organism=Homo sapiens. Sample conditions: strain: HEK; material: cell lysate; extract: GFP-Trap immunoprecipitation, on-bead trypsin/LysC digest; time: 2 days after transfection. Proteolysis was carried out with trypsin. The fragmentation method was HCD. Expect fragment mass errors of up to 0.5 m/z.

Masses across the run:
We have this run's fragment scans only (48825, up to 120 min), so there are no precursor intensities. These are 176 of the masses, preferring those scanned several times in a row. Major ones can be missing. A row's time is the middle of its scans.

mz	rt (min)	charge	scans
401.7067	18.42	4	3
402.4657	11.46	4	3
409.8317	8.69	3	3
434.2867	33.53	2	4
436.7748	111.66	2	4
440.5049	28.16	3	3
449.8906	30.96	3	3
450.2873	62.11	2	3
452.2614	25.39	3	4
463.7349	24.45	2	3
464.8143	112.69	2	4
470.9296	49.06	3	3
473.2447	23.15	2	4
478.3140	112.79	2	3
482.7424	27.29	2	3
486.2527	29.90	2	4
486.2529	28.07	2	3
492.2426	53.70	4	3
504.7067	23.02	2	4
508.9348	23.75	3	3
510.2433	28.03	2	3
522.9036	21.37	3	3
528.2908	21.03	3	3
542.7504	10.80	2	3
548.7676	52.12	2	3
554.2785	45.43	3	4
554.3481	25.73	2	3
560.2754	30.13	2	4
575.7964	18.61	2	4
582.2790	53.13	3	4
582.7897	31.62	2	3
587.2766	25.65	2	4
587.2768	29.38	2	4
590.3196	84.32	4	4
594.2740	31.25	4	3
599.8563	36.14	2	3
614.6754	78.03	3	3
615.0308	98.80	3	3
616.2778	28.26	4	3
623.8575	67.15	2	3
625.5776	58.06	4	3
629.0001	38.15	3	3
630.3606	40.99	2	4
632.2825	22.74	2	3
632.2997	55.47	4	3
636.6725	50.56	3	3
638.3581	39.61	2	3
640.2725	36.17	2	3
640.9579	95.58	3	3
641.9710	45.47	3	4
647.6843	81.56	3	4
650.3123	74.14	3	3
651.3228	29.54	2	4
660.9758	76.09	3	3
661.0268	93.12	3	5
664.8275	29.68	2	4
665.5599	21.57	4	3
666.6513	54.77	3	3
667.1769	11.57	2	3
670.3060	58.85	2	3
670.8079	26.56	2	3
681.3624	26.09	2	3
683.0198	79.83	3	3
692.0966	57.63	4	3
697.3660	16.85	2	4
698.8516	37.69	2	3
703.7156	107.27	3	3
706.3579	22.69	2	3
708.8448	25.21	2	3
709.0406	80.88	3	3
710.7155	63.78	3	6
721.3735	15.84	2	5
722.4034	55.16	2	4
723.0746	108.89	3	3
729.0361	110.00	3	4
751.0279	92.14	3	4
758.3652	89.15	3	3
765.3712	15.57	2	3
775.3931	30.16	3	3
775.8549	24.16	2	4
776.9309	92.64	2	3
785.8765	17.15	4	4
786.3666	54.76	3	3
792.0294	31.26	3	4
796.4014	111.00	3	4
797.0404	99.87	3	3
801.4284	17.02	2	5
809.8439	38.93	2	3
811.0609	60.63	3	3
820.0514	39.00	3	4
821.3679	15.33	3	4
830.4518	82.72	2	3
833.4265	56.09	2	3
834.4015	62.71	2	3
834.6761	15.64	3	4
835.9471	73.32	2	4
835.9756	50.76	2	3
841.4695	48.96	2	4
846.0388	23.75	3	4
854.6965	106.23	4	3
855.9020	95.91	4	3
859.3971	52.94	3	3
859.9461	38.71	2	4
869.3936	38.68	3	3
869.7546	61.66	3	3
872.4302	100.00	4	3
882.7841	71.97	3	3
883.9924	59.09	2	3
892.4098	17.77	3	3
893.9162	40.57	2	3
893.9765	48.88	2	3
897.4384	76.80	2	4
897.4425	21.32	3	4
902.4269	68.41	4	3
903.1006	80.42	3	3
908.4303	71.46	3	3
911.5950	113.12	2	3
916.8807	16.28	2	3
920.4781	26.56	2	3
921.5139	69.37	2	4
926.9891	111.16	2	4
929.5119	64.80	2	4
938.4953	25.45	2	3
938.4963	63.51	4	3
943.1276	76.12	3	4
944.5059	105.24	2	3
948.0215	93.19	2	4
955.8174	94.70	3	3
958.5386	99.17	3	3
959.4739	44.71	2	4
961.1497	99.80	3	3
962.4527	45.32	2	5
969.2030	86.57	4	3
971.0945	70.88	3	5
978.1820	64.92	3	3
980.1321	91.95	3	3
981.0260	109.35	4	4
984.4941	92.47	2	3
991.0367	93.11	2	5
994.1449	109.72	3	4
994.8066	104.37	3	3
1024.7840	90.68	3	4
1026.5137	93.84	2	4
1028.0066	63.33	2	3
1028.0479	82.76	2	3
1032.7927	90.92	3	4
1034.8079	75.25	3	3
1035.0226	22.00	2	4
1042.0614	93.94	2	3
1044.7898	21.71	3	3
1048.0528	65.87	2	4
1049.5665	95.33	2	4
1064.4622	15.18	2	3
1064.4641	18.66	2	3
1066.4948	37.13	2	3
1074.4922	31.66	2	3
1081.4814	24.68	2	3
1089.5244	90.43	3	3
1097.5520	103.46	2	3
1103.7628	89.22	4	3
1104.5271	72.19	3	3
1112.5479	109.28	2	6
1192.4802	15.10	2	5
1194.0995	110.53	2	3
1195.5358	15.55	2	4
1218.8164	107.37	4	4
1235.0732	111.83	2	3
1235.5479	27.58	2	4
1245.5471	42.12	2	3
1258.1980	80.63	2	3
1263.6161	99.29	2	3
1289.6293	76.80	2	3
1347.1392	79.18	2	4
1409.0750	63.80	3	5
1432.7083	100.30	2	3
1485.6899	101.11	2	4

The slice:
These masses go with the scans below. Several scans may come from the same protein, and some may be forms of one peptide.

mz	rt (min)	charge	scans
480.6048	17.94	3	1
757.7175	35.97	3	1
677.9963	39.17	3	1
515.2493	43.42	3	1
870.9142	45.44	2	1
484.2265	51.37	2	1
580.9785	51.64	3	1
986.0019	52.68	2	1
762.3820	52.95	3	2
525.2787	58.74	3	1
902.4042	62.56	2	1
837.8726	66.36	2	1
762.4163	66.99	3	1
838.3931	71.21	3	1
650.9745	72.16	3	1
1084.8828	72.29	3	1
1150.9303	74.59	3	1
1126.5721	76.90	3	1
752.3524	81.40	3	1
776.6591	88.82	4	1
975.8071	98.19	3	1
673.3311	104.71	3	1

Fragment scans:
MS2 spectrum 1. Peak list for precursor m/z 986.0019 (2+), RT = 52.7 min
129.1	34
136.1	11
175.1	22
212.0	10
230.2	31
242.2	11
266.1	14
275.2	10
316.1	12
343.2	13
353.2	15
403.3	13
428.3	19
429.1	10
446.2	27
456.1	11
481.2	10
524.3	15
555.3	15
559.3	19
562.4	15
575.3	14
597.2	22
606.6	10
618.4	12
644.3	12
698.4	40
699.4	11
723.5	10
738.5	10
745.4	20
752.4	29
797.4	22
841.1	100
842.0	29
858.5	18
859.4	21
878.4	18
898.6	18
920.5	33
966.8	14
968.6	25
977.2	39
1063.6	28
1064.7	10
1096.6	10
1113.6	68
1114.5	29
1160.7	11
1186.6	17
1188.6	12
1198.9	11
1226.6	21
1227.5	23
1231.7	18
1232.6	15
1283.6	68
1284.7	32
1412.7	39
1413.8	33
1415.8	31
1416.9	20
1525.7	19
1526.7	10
Peak assignments: {"175.1": "y1", "403.3": "y3", "428.3": "b4-H2O", "446.2": "b4", "559.3": "b5", "597.2": "y5", "698.4": "y6", "699.4": "y6 isotope", "745.4": "b7", "797.4": "y7", "858.5": "b8", "878.4": "y16++", "898.6": "y8", "920.5": "y17-H2O++", "977.2": "prec-H2O++", "1113.6": "y10", "1114.5": "y10 isotope", "1226.6": "y11", "1283.6": "y12", "1284.7": "y12 isotope", "1412.7": "y13", "1413.8": "y13 isotope", "1525.7": "y14", "1526.7": "y14 isotope"}
Hits: {"LCTQLEGLQSTVTGHVER": 0.90}
From: Enhancer of mRNA-decapping protein 4 (EDC4, Q6P2E9)

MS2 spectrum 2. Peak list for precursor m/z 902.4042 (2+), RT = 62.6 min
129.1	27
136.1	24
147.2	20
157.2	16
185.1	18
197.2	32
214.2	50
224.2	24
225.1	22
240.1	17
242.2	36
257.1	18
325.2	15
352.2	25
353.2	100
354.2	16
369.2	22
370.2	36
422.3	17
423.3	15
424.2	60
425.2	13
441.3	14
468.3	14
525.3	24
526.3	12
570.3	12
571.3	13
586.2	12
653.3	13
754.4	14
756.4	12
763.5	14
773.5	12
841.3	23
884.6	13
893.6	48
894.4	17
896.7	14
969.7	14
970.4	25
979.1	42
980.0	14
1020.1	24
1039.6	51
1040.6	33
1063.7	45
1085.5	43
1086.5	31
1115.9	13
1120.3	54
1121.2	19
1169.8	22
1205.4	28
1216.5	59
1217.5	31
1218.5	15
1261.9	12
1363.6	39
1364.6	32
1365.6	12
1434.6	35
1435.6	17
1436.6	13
Peak assignments: {"129.1": "y1-H2O", "147.2": "y1", "214.2": "a2", "224.2": "b2-H2O", "242.2": "b2", "257.1": "y2-H2O", "352.2": "b3-H2O", "353.2": "b3-NH3", "354.2": "b3-NH3 isotope", "370.2": "b3", "422.3": "y3", "424.2": "b4-NH3", "425.2": "b4-NH3 isotope", "441.3": "b4", "525.3": "y4", "570.3": "b5-H2O", "571.3": "b5-NH3", "653.3": "y5", "754.4": "y6", "841.3": "y7", "893.6": "prec-H2O++", "970.4": "y8", "1085.5": "y9", "1086.5": "y9 isotope", "1216.5": "y10", "1217.5": "y10 isotope", "1363.6": "y11", "1364.6": "y11 isotope", "1434.6": "y12", "1435.6": "y12 isotope"}
Hits: {"QLQAFMDESTQCFQK": 0.90}
From: Kinetochore-associated protein DSN1 homolog (DSN1, Q9H410)

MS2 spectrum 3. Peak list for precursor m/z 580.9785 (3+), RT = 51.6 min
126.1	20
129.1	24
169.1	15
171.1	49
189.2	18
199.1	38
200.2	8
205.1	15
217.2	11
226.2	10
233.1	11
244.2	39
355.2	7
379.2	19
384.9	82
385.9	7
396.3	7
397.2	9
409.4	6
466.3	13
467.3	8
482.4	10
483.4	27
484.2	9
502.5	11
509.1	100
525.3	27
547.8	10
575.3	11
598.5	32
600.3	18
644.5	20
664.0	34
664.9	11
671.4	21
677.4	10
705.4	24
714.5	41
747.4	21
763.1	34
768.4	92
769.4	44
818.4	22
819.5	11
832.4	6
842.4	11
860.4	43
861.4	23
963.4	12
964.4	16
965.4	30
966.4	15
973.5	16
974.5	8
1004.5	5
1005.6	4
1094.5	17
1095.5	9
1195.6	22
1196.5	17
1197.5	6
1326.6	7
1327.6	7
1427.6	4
Peak assignments: {"129.1": "y1-H2O", "171.1": "b2", "226.2": "y2-H2O", "244.2": "y2", "355.2": "y3-H2O", "384.9": "y7++", "396.3": "b4-H2O", "397.2": "b4-NH3", "525.3": "b5-H2O", "575.3": "prec-H2O+++", "600.3": "y5", "644.5": "b6", "671.4": "y6", "747.4": "b7", "768.4": "y7", "769.4": "y7 isotope", "832.4": "a8", "842.4": "y15++ or b8-H2O", "860.4": "b8", "861.4": "b8 isotope", "973.5": "b9", "974.5": "b9 isotope"}
Hits: {"GLDKETCLIPAVQEPK": 0.90}
From: Ubiquitin conjugation factor E4 A (UBE4A, Q14139)

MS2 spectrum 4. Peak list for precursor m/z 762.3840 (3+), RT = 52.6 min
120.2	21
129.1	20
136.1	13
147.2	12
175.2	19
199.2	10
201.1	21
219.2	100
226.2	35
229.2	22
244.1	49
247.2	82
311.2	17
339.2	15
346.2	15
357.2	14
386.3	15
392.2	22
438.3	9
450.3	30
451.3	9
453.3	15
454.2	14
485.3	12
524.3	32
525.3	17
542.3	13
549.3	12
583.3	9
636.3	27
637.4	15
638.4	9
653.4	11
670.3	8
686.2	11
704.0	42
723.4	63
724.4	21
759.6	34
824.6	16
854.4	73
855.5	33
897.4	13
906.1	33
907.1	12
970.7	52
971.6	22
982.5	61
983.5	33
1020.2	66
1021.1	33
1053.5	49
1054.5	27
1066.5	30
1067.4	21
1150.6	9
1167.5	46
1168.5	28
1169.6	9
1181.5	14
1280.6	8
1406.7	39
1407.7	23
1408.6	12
Peak assignments: {"120.2": "imm. F", "129.1": "y1-H2O", "136.1": "imm. Y", "147.2": "y1", "219.2": "a2", "229.2": "b2-H2O", "247.2": "b2", "346.2": "b3", "438.3": "y3", "485.3": "y8++", "704.0": "y12++", "824.6": "y14++", "906.1": "y15++", "970.7": "y16++", "1020.2": "y17++", "1066.5": "y9", "1067.4": "y9 isotope", "1181.5": "y10", "1406.7": "y12", "1407.7": "y12 isotope"}
Hits: {"VFVEYIQPKDPTNGQMYQK": 0.99}
From: Ubiquitin conjugation factor E4 A (UBE4A, Q14139)

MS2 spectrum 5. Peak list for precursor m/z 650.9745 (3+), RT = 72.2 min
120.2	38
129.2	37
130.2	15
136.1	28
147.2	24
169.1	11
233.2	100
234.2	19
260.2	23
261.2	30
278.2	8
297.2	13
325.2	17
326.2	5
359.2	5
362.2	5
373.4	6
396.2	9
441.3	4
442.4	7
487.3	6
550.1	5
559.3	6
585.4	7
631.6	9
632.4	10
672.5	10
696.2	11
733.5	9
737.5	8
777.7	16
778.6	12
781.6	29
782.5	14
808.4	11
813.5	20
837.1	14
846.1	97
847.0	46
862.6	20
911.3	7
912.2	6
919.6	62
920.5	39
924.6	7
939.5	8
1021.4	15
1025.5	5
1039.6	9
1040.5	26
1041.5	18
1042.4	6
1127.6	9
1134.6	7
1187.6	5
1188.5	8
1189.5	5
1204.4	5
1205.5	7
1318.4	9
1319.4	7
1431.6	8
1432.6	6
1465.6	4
Peak assignments: {"120.2": "imm. F", "129.2": "y1-H2O", "136.1": "imm. Y", "147.2": "y1", "233.2": "a2", "260.2": "y2", "261.2": "b2", "362.2": "a3", "373.4": "y3", "487.3": "y4", "585.4": "y9-H2O++", "632.4": "y5-H2O", "672.5": "y10++", "781.6": "y12++", "813.5": "y6", "846.1": "y13++", "919.6": "y14++", "1187.6": "y9"}
Hits: {"LFECDRDQMYYNLLK": 0.90}
From: Leucine-rich PPR motif-containing protein, mitochondrial (LRPPRC, P42704)

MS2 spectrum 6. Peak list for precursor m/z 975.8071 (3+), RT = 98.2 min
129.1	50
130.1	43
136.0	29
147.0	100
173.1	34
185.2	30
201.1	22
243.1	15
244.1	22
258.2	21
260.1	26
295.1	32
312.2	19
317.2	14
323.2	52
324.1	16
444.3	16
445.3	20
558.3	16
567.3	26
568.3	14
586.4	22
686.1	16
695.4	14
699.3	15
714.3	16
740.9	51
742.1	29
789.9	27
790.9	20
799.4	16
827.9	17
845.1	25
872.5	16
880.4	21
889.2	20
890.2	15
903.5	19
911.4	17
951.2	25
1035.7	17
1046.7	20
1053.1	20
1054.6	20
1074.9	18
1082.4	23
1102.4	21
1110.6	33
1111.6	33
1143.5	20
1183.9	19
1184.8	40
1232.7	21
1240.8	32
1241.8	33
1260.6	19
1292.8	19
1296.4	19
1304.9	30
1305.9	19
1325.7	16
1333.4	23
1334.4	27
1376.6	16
Peak assignments: {"129.1": "b2", "136.0": "imm. Y", "147.0": "y1", "243.1": "y2-NH3", "260.1": "y2", "295.1": "a4", "317.2": "y3", "323.2": "b4", "445.3": "y4", "558.3": "y5", "686.1": "b7", "699.3": "b13++", "740.9": "b20+++", "789.9": "b21+++", "799.4": "b8", "889.2": "b24+++", "911.4": "b16++", "1046.7": "y9", "1053.1": "b19++", "1110.6": "b20++", "1240.8": "b22++", "1292.8": "y22-H2O++", "1304.9": "b23++", "1333.4": "b24++"}
Hits: {"GAGHPCYLDKPEEWHTGLLDFLQGLQ selected as M+1": 0.90}
From: Putative protein-lysine deacylase ABHD14B (ABHD14B, Q96IU4)

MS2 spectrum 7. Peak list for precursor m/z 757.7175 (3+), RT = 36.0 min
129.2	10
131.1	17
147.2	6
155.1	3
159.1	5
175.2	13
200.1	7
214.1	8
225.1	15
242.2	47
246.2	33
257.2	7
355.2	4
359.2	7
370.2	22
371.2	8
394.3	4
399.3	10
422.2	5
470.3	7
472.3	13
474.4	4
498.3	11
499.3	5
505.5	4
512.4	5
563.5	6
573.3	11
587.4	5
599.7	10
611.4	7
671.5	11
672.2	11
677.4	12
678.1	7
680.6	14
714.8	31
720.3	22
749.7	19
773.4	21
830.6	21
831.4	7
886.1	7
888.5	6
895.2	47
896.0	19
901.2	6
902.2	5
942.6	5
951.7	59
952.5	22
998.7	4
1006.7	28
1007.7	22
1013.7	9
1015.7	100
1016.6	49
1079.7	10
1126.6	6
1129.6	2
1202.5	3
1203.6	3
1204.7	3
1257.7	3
Peak assignments: {"159.1": "imm. W", "175.2": "y1", "214.1": "a2", "225.1": "b2-NH3", "242.2": "b2", "246.2": "y2", "370.2": "b3", "472.3": "y4", "573.3": "y5", "599.7": "b10++", "677.4": "y17+++", "720.3": "y18+++", "749.7": "b12++", "773.4": "y7", "830.6": "y14++", "886.1": "y15-H2O++", "888.5": "y8", "895.2": "y15++", "942.6": "y16-H2O++", "951.7": "y16++", "1006.7": "y17-H2O++", "1013.7": "b17++", "1015.7": "y17++", "1079.7": "y18++", "1203.6": "y10"}
Hits: {"IQQIEKDRGEWDSLTPEAR": 0.99}
From: Ubiquitin conjugation factor E4 A (UBE4A, Q14139)

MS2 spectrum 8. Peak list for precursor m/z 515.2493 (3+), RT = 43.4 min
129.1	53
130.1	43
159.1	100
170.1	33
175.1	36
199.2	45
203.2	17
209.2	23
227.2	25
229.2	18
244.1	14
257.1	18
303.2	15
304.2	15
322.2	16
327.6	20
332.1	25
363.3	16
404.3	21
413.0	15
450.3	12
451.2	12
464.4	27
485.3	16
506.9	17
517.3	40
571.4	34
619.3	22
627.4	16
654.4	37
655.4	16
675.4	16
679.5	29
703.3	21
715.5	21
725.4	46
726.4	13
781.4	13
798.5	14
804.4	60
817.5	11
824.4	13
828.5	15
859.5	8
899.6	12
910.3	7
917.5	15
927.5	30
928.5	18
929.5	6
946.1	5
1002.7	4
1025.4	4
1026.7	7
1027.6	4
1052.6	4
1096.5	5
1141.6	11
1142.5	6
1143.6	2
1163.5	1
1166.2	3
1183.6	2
Peak assignments: {"159.1": "imm. W", "175.1": "y1", "303.2": "y2", "363.3": "y6++", "404.3": "y3", "413.0": "y7++", "464.4": "y8++", "517.3": "y4", "571.4": "y10++", "654.4": "y5", "655.4": "y5 isotope", "679.5": "y12++", "725.4": "y6", "726.4": "y6 isotope", "824.4": "y7", "927.5": "y8", "928.5": "y8 isotope", "1026.7": "y9", "1027.6": "y9 isotope", "1141.6": "y10", "1142.5": "y10 isotope"}
Hits: {"WSEDVCVAHLTQR": 0.90}
From: Dedicator of cytokinesis protein 1 (DOCK1, Q14185)

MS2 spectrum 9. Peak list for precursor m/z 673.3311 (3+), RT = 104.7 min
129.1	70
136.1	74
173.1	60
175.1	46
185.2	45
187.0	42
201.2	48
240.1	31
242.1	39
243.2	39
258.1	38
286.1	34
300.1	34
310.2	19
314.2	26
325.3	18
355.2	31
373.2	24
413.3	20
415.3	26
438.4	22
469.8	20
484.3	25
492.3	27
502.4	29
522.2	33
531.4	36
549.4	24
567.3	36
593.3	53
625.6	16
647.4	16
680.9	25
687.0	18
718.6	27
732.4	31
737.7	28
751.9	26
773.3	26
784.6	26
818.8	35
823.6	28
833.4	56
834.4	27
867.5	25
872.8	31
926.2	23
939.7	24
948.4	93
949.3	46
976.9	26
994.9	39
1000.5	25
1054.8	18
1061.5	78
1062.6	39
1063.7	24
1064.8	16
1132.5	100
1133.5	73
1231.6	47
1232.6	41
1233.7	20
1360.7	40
Peak assignments: {"129.1": "y1-H2O", "136.1": "imm. Y", "173.1": "b2", "258.1": "a3", "286.1": "b3", "310.2": "y2", "355.2": "b4-H2O", "373.2": "b4", "438.4": "y3", "492.3": "y12+++", "531.4": "y8++", "549.4": "y14+++ or y4-H2O", "567.3": "y4", "593.3": "b12++", "680.9": "y11++", "737.7": "y12++", "773.3": "y13++", "823.6": "y14++", "833.4": "y6", "834.4": "y6 isotope", "948.4": "y7", "949.3": "y7 isotope", "1061.5": "y8", "1062.6": "y8 isotope", "1132.5": "y9", "1133.5": "y9 isotope", "1231.6": "y10", "1232.6": "y10 isotope", "1360.7": "y11"}
Hits: {"GDLSTALEVAIDCYEKYK": 0.90}
From: Leucine-rich PPR motif-containing protein, mitochondrial (LRPPRC, P42704)

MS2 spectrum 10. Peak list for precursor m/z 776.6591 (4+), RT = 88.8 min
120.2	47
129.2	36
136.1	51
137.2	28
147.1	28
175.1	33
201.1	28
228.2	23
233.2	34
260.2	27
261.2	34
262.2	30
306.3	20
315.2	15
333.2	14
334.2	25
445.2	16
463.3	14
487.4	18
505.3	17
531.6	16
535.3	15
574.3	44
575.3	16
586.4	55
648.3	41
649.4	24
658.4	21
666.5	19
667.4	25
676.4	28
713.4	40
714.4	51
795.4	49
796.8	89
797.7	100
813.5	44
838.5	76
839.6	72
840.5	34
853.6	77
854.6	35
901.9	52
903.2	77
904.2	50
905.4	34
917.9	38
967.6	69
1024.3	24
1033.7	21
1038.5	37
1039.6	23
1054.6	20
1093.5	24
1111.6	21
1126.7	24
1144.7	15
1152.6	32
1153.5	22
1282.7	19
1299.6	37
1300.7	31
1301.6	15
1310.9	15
Peak assignments: {"120.2": "imm. F", "129.2": "b3++ or y1-H2O", "136.1": "imm. Y", "147.1": "y1", "260.2": "y2", "487.4": "y4", "531.6": "b14+++", "535.3": "b5", "574.3": "y5", "575.3": "y5 isotope", "648.3": "b6", "713.4": "b19+++", "795.4": "b7", "796.8": "b14++", "813.5": "y14++", "838.5": "y7", "853.6": "b15++", "903.2": "b16++", "967.6": "y8", "1033.7": "b18++", "1038.5": "y9", "1039.6": "y9 isotope", "1093.5": "b10", "1152.6": "y10", "1153.5": "y10 isotope", "1282.7": "y11-NH3", "1299.6": "y11", "1300.7": "y11 isotope"}
Hits: {"KGAYDIFLNAKEQNIVFNAETYSNLIK": 0.99}
From: Leucine-rich PPR motif-containing protein, mitochondrial (LRPPRC, P42704)

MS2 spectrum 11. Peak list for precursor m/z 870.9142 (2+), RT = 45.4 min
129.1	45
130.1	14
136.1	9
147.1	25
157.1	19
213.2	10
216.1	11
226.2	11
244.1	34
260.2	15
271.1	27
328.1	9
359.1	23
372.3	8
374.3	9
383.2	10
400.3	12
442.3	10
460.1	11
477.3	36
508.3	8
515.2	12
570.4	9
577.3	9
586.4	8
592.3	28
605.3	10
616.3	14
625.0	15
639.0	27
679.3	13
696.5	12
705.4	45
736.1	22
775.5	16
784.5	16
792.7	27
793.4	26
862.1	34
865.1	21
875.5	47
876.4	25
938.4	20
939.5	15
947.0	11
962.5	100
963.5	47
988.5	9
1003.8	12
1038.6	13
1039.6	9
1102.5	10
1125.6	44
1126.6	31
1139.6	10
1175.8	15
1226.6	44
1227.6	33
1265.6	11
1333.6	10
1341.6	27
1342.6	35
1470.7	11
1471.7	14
Peak assignments: {"129.1": "a2", "136.1": "imm. Y", "147.1": "y1", "157.1": "b2", "271.1": "b3", "374.3": "y3", "383.2": "b4-NH3", "400.3": "b4", "477.3": "y4", "515.2": "b5", "592.3": "y5", "616.3": "b6", "705.4": "y6", "736.1": "y13++", "862.1": "prec-H2O++", "875.5": "y8", "876.4": "y8 isotope", "962.5": "y9", "963.5": "y9 isotope", "1125.6": "y10", "1126.6": "y10 isotope", "1226.6": "y11", "1227.6": "y11 isotope", "1341.6": "y12", "1470.7": "y13"}
Hits: {"GVNEDTYSGILDCARK": 0.90}
From: Mitochondrial glutamate carrier 1 (SLC25A22, Q9H936)

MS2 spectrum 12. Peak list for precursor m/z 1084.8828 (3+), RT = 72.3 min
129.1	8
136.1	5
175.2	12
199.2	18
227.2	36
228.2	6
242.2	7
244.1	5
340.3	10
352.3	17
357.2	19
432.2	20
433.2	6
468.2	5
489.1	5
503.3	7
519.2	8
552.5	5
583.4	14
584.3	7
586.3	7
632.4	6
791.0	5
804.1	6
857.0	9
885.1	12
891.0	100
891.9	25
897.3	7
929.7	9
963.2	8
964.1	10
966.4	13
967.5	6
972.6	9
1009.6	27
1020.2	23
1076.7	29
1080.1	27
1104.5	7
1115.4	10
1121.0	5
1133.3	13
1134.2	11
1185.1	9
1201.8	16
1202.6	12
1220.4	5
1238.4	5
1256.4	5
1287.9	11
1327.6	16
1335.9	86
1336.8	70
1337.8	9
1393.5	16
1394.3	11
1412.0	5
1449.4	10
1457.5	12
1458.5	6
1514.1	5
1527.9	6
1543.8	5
Peak assignments: {"175.2": "y1", "199.2": "a2", "227.2": "b2", "340.3": "b3", "352.3": "y6++", "432.2": "y4", "433.2": "y4 isotope", "468.2": "b4", "583.4": "b5", "584.3": "b5 isotope", "891.0": "y25+++", "963.2": "y18++", "1009.6": "y28+++", "1020.2": "y19++", "1076.7": "y20++", "1133.3": "y21++", "1201.8": "y22++", "1335.9": "y25++", "1393.5": "y26++", "1457.5": "y27++", "1514.1": "y28++", "1543.8": "b14-NH3"}
Hits: {"LLLQDPGNHLINMTSSTTLNLSADRDAGER": 0.90}
From: Ubiquitin conjugation factor E4 A (UBE4A, Q14139)

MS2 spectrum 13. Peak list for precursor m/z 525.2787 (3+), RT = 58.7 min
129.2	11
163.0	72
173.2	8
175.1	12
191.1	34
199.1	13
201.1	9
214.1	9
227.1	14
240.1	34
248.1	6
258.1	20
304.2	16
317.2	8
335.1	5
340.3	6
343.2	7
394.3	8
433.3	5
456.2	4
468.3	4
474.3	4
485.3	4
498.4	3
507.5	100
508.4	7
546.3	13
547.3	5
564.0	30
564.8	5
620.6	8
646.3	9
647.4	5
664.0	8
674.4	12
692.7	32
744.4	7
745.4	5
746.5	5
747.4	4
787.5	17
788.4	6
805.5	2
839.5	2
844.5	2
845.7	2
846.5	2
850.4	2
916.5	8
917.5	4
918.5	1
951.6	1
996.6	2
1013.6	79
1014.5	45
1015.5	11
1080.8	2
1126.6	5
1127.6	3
Peak assignments: {"163.0": "a2", "175.1": "y1", "191.1": "b2", "248.1": "b3", "304.2": "y2", "335.1": "b4", "433.3": "y3", "498.4": "y8-H2O++", "507.5": "y8++", "546.3": "y4", "547.3": "y4 isotope", "564.0": "y9++", "620.6": "y10++", "664.0": "y11++", "674.4": "y5", "692.7": "y12++", "787.5": "y6", "788.4": "y6 isotope", "916.5": "y7", "917.5": "y7 isotope", "1013.6": "y8", "1014.5": "y8 isotope", "1126.6": "y9", "1127.6": "y9 isotope"}
Hits: {"SCGSLLPELKLEER": 0.90}
From: Leucine-rich PPR motif-containing protein, mitochondrial (LRPPRC, P42704)

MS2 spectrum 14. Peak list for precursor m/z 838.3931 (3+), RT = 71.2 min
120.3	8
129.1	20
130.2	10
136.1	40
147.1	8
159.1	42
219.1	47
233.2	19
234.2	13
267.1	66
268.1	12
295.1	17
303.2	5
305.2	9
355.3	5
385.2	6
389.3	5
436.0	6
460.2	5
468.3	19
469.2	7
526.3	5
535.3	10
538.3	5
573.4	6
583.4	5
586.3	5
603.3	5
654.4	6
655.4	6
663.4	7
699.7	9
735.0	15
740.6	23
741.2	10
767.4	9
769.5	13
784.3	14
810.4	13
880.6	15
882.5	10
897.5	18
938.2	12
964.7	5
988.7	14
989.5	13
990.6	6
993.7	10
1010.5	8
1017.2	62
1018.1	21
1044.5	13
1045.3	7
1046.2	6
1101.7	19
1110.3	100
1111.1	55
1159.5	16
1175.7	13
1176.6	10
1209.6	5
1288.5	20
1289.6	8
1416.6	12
Peak assignments: {"129.1": "y1-H2O", "136.1": "imm. Y", "147.1": "y1", "159.1": "imm. W", "267.1": "a2", "295.1": "b2", "305.2": "y3", "468.3": "y4", "469.2": "y4 isotope", "538.3": "b4", "583.4": "y5", "654.4": "y6", "740.6": "y19+++", "767.4": "y7", "880.6": "y15++", "882.5": "y8", "938.2": "y16++", "988.7": "y17++", "1010.5": "y9", "1017.2": "y18++", "1110.3": "y19++", "1175.7": "y20++"}
Hits: {"YMWGTDTYRESIKDLADYASK": 0.99}
From: Ubiquitin conjugation factor E4 A (UBE4A, Q14139)

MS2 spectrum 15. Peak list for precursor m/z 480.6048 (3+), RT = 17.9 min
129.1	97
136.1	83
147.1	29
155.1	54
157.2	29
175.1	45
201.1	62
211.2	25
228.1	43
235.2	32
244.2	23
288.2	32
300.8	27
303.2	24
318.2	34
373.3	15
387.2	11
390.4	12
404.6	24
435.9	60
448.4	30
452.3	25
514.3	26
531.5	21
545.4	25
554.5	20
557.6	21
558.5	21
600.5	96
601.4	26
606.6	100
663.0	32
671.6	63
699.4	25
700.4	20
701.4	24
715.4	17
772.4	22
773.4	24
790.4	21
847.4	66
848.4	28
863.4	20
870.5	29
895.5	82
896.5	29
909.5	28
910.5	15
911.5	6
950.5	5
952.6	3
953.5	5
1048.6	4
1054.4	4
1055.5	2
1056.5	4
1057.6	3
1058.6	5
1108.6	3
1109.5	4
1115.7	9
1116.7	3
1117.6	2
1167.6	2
Peak assignments: {"136.1": "imm. Y", "157.2": "y1-H2O", "175.1": "y1", "211.2": "b2-NH3", "228.1": "b2", "300.8": "y5++", "303.2": "y2", "448.4": "y8++", "545.4": "b5", "600.5": "y5", "601.4": "y5 isotope", "606.6": "y11++", "699.4": "y6", "895.5": "y8", "896.5": "y8 isotope", "1058.6": "y9", "1115.7": "y10", "1116.7": "y10 isotope"}
Hits: {"VQPGYPVVPAEKR": 0.99}
From: A-kinase anchor protein 1, mitochondrial (AKAP1, Q92667)

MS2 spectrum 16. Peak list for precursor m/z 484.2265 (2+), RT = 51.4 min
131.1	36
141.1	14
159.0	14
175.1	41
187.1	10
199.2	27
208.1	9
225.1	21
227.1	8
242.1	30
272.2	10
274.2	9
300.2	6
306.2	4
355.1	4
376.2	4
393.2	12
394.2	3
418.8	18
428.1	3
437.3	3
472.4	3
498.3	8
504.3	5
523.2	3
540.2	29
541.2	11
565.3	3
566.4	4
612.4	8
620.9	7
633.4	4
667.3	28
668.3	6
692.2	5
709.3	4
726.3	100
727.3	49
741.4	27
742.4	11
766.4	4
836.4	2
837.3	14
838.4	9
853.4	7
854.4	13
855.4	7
Peak assignments: {"159.0": "imm. W", "175.1": "y1", "225.1": "b2-NH3", "242.1": "b2", "272.2": "y2-H2O", "376.2": "y3-NH3", "393.2": "y3", "394.2": "y3 isotope", "418.8": "y6-H2O++", "523.2": "y4-NH3", "540.2": "y4", "541.2": "y4 isotope", "709.3": "y5-NH3", "726.3": "y5", "727.3": "y5 isotope", "836.4": "y6-H2O", "837.3": "y6-NH3", "838.4": "y6-NH3 isotope", "854.4": "y6", "855.4": "y6 isotope"}
Hits: {"LQWFCDR": 0.90}
From: Leucine-rich PPR motif-containing protein, mitochondrial (LRPPRC, P42704)

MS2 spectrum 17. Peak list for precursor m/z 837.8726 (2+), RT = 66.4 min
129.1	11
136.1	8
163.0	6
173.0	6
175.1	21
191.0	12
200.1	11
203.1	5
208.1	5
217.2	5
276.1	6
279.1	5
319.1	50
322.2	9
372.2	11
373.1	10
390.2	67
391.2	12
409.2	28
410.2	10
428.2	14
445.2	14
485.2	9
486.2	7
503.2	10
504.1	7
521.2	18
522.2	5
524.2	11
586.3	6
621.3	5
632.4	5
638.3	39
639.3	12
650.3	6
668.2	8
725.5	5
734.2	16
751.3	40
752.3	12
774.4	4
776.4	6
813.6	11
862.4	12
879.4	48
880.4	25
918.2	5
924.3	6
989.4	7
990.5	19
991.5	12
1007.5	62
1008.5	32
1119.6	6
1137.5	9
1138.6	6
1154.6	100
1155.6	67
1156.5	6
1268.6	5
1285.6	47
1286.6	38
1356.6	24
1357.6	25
Peak assignments: {"163.0": "a2", "173.0": "b2-H2O", "175.1": "y1", "191.0": "b2", "319.1": "b3", "322.2": "y2", "372.2": "b4-H2O", "390.2": "b4", "409.2": "y3", "410.2": "y3 isotope", "503.2": "b5-H2O", "521.2": "b5", "522.2": "b5 isotope", "524.2": "y4", "621.3": "y5-NH3", "638.3": "y5", "639.3": "y5 isotope", "650.3": "b6-H2O", "668.2": "b6", "751.3": "y6", "752.3": "y6 isotope", "862.4": "y7-NH3", "879.4": "y7", "880.4": "y7 isotope", "924.3": "b8", "989.4": "y8-H2O", "990.5": "y8-NH3", "991.5": "y8-NH3 isotope", "1007.5": "y8", "1008.5": "y8 isotope", "1137.5": "y9-NH3", "1138.6": "y9-NH3 isotope", "1154.6": "y9", "1155.6": "y9 isotope", "1268.6": "y10-NH3", "1285.6": "y10", "1286.6": "y10 isotope", "1356.6": "y11", "1357.6": "y11 isotope"}
Hits: {"SCQAMFQQINDSFR": 0.90}
From: Enhancer of mRNA-decapping protein 4 (EDC4, Q6P2E9)

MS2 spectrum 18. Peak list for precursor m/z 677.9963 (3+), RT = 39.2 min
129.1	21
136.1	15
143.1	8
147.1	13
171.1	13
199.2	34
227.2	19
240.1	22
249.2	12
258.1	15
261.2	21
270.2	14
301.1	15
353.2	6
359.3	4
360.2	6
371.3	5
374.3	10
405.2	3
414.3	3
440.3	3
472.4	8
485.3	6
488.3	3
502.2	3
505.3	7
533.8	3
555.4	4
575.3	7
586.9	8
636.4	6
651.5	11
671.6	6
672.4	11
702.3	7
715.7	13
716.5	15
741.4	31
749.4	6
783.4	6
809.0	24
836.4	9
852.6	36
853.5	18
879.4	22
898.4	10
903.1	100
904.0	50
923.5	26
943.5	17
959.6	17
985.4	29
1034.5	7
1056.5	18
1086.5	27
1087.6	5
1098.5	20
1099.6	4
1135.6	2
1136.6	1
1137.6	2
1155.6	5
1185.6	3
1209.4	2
Peak assignments: {"199.2": "a2", "227.2": "b2", "440.3": "y5-NH3", "472.4": "y9++", "586.9": "y11++", "651.5": "y12++", "672.4": "b11++", "702.3": "a6", "715.7": "y13++", "809.0": "y14++", "852.6": "y15++", "903.1": "y16++", "943.5": "y9", "959.6": "y17++", "1155.6": "y11-NH3"}
Hits: {"ILTSWEENDRVQCAGGPR selected as M+1": 0.90}
From: Serine/threonine-protein phosphatase 6 regulatory subunit 1 (PPP6R1, Q9UPN7)

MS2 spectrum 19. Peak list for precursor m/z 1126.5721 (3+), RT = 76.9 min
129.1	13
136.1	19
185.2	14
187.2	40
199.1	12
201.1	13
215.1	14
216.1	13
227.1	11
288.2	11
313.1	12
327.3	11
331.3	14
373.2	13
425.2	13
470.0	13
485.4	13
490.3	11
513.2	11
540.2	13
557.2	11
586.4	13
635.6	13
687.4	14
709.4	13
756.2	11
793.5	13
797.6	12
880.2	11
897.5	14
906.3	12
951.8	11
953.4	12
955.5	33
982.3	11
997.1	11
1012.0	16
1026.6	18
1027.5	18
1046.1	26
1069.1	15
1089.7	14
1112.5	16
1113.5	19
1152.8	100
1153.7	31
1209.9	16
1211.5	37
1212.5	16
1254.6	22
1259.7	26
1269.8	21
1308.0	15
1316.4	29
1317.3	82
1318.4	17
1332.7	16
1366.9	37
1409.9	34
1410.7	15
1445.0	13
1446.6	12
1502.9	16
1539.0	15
Peak assignments: {"136.1": "imm. Y", "187.2": "a2", "215.1": "b2", "373.2": "b4", "709.4": "y6-NH3", "955.5": "y18++", "1152.8": "y22++", "1254.6": "y12", "1259.7": "y24++", "1317.3": "y25++", "1366.9": "y26++", "1409.9": "y27++", "1539.0": "y30++"}
Hits: {"TLSADASVN[+0.9840]TLPVVVSREPSVPASCAVSATYER": 0.25, "TLSADASVNTLPVVVSREPSVPASCAVSATYER selected as M+1": 0.10}
From: La-related protein 4B (LARP4B, Q92615), if the peptide is right

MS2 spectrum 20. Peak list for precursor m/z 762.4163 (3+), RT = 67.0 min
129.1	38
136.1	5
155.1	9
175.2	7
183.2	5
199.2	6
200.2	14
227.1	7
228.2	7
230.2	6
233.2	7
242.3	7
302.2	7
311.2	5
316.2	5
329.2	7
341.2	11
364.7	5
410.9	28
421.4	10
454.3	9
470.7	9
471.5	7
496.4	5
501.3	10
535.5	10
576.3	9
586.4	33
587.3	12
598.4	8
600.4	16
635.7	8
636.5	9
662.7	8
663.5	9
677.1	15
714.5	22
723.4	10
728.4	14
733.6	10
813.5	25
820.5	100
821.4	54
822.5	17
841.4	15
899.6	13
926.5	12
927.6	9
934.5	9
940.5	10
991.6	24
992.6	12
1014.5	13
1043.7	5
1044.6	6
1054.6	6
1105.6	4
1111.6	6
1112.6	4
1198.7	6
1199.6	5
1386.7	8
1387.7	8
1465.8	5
Peak assignments: {"175.2": "y1", "183.2": "b2-NH3", "200.2": "b2", "311.2": "b3-H2O", "329.2": "b3", "410.9": "y7++", "576.3": "y5", "636.5": "y11-H2O++", "677.1": "b12++", "723.4": "y6", "733.6": "b13++", "820.5": "y7", "821.4": "y7 isotope", "899.6": "b8", "940.5": "b17++", "1043.7": "y18++", "1386.7": "y12", "1387.7": "y12 isotope", "1465.8": "b13"}
Hits: {"AKEEITKVPENLLPFAVQCR": 0.90}
From: Ubiquitin conjugation factor E4 A (UBE4A, Q14139)

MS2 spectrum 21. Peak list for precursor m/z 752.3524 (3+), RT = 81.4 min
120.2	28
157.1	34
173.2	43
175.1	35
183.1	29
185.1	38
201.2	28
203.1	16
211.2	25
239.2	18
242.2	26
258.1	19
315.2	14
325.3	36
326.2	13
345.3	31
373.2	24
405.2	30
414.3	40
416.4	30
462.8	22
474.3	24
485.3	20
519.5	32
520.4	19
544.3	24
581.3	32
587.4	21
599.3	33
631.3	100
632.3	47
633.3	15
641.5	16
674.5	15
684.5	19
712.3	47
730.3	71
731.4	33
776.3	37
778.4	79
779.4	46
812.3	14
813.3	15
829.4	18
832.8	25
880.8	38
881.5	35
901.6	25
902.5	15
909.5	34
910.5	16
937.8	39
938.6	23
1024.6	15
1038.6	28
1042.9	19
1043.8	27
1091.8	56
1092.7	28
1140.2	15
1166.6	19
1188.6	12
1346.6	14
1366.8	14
Peak assignments: {"120.2": "imm. F", "157.1": "a2 or y1-H2O", "173.2": "y3++", "175.1": "y1", "185.1": "b2", "345.3": "y3", "416.4": "y4", "544.3": "y5", "631.3": "y6", "632.3": "y6 isotope", "730.3": "b14-H2O++", "778.4": "y7", "779.4": "y7 isotope", "812.3": "b8-NH3", "813.3": "b15++", "829.4": "b8", "909.5": "y8", "910.5": "y8 isotope", "1024.6": "y9", "1346.6": "b13"}
Hits: {"AILQENGCLSDSDMFSQAGLR": 0.90}
From: Leucine-rich PPR motif-containing protein, mitochondrial (LRPPRC, P42704)

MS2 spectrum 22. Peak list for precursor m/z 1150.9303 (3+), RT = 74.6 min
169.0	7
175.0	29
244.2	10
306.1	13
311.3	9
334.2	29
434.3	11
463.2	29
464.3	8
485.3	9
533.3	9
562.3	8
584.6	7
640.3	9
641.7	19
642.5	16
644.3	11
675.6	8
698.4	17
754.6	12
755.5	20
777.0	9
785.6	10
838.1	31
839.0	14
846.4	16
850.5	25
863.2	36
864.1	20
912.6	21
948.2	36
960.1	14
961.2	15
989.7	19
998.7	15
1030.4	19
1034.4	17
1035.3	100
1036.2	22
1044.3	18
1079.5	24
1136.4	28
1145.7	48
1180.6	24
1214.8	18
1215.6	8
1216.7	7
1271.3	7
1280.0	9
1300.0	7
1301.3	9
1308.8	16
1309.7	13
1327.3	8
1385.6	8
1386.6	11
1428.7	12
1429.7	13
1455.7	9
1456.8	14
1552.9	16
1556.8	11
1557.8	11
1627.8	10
Peak assignments: {"175.0": "y1", "311.3": "b3", "434.3": "y4", "533.3": "y5", "584.6": "b11++", "640.3": "b6", "641.7": "b12++", "698.4": "b13++", "850.5": "y8", "863.2": "b16++", "912.6": "b17++ or y17-H2O++", "948.2": "b18++", "989.7": "b19-H2O++", "998.7": "b19++", "1030.4": "b10", "1079.5": "y10", "1136.4": "b21++", "1180.6": "y11", "1280.0": "y23++", "1300.0": "y24-NH3++", "1301.3": "b24++", "1308.8": "y12", "1309.7": "y12 isotope", "1455.7": "y13", "1556.8": "y14", "1557.8": "y14 isotope", "1627.8": "y15"}
Hits: {"RGPESLPVGHHDIITDVATFQTTQGFIVTASR": 0.99}
From: Phosphoinositide 3-kinase regulatory subunit 4 (PIK3R4, Q99570)

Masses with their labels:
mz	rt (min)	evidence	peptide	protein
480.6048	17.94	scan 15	VQPGYPVVPAEKR	AKAP1
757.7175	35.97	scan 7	IQQIEKDRGEWDSLTPEAR	UBE4A
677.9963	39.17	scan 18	ILTSWEENDRVQCAGGPR selected as M+1	PPP6R1
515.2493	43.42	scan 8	WSEDVCVAHLTQR	DOCK1
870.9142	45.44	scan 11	GVNEDTYSGILDCARK	SLC25A22
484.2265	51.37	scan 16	LQWFCDR	LRPPRC
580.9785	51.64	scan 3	GLDKETCLIPAVQEPK	UBE4A
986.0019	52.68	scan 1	LCTQLEGLQSTVTGHVER	EDC4
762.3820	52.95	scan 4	VFVEYIQPKDPTNGQMYQK	UBE4A
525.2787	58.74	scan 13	SCGSLLPELKLEER	LRPPRC
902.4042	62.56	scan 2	QLQAFMDESTQCFQK	DSN1
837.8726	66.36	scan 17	SCQAMFQQINDSFR	EDC4
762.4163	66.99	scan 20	AKEEITKVPENLLPFAVQCR	UBE4A
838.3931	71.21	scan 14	YMWGTDTYRESIKDLADYASK	UBE4A
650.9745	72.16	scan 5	LFECDRDQMYYNLLK	LRPPRC
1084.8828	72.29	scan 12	LLLQDPGNHLINMTSSTTLNLSADRDAGER	UBE4A
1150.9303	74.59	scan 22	RGPESLPVGHHDIITDVATFQTTQGFIVTASR	PIK3R4
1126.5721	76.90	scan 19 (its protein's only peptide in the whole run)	TLSADASVN[+0.9840]TLPVVVSREPSVPASCAVSATYER (only a guess)	LARP4B, if the peptide is right (rests on one peptide)
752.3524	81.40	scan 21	AILQENGCLSDSDMFSQAGLR	LRPPRC
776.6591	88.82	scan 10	KGAYDIFLNAKEQNIVFNAETYSNLIK	LRPPRC
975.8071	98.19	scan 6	GAGHPCYLDKPEEWHTGLLDFLQGLQ selected as M+1	ABHD14B
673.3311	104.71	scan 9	GDLSTALEVAIDCYEKYK	LRPPRC

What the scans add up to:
- Scans 1 and 17: 2 peptides of Enhancer of mRNA-decapping protein 4 (EDC4, Q6P2E9). These scans cover residues 975-992 and 1129-1142 of its 1401 residues.
- Scans 3, 4, 7, 12, 14 and 20: 6 peptides of Ubiquitin conjugation factor E4 A (UBE4A, Q14139). These scans cover residues 142-171, 184-203, 309-327, 484-499, 754-774 and 811-829 of its 1066 residues.
- Scans 5, 9, 10, 13, 16 and 21: 6 peptides of Leucine-rich PPR motif-containing protein, mitochondrial (LRPPRC, P42704). These scans cover residues 129-142, 493-513, 836-853, 923-929, 949-963 and 1049-1075 of its 1394 residues.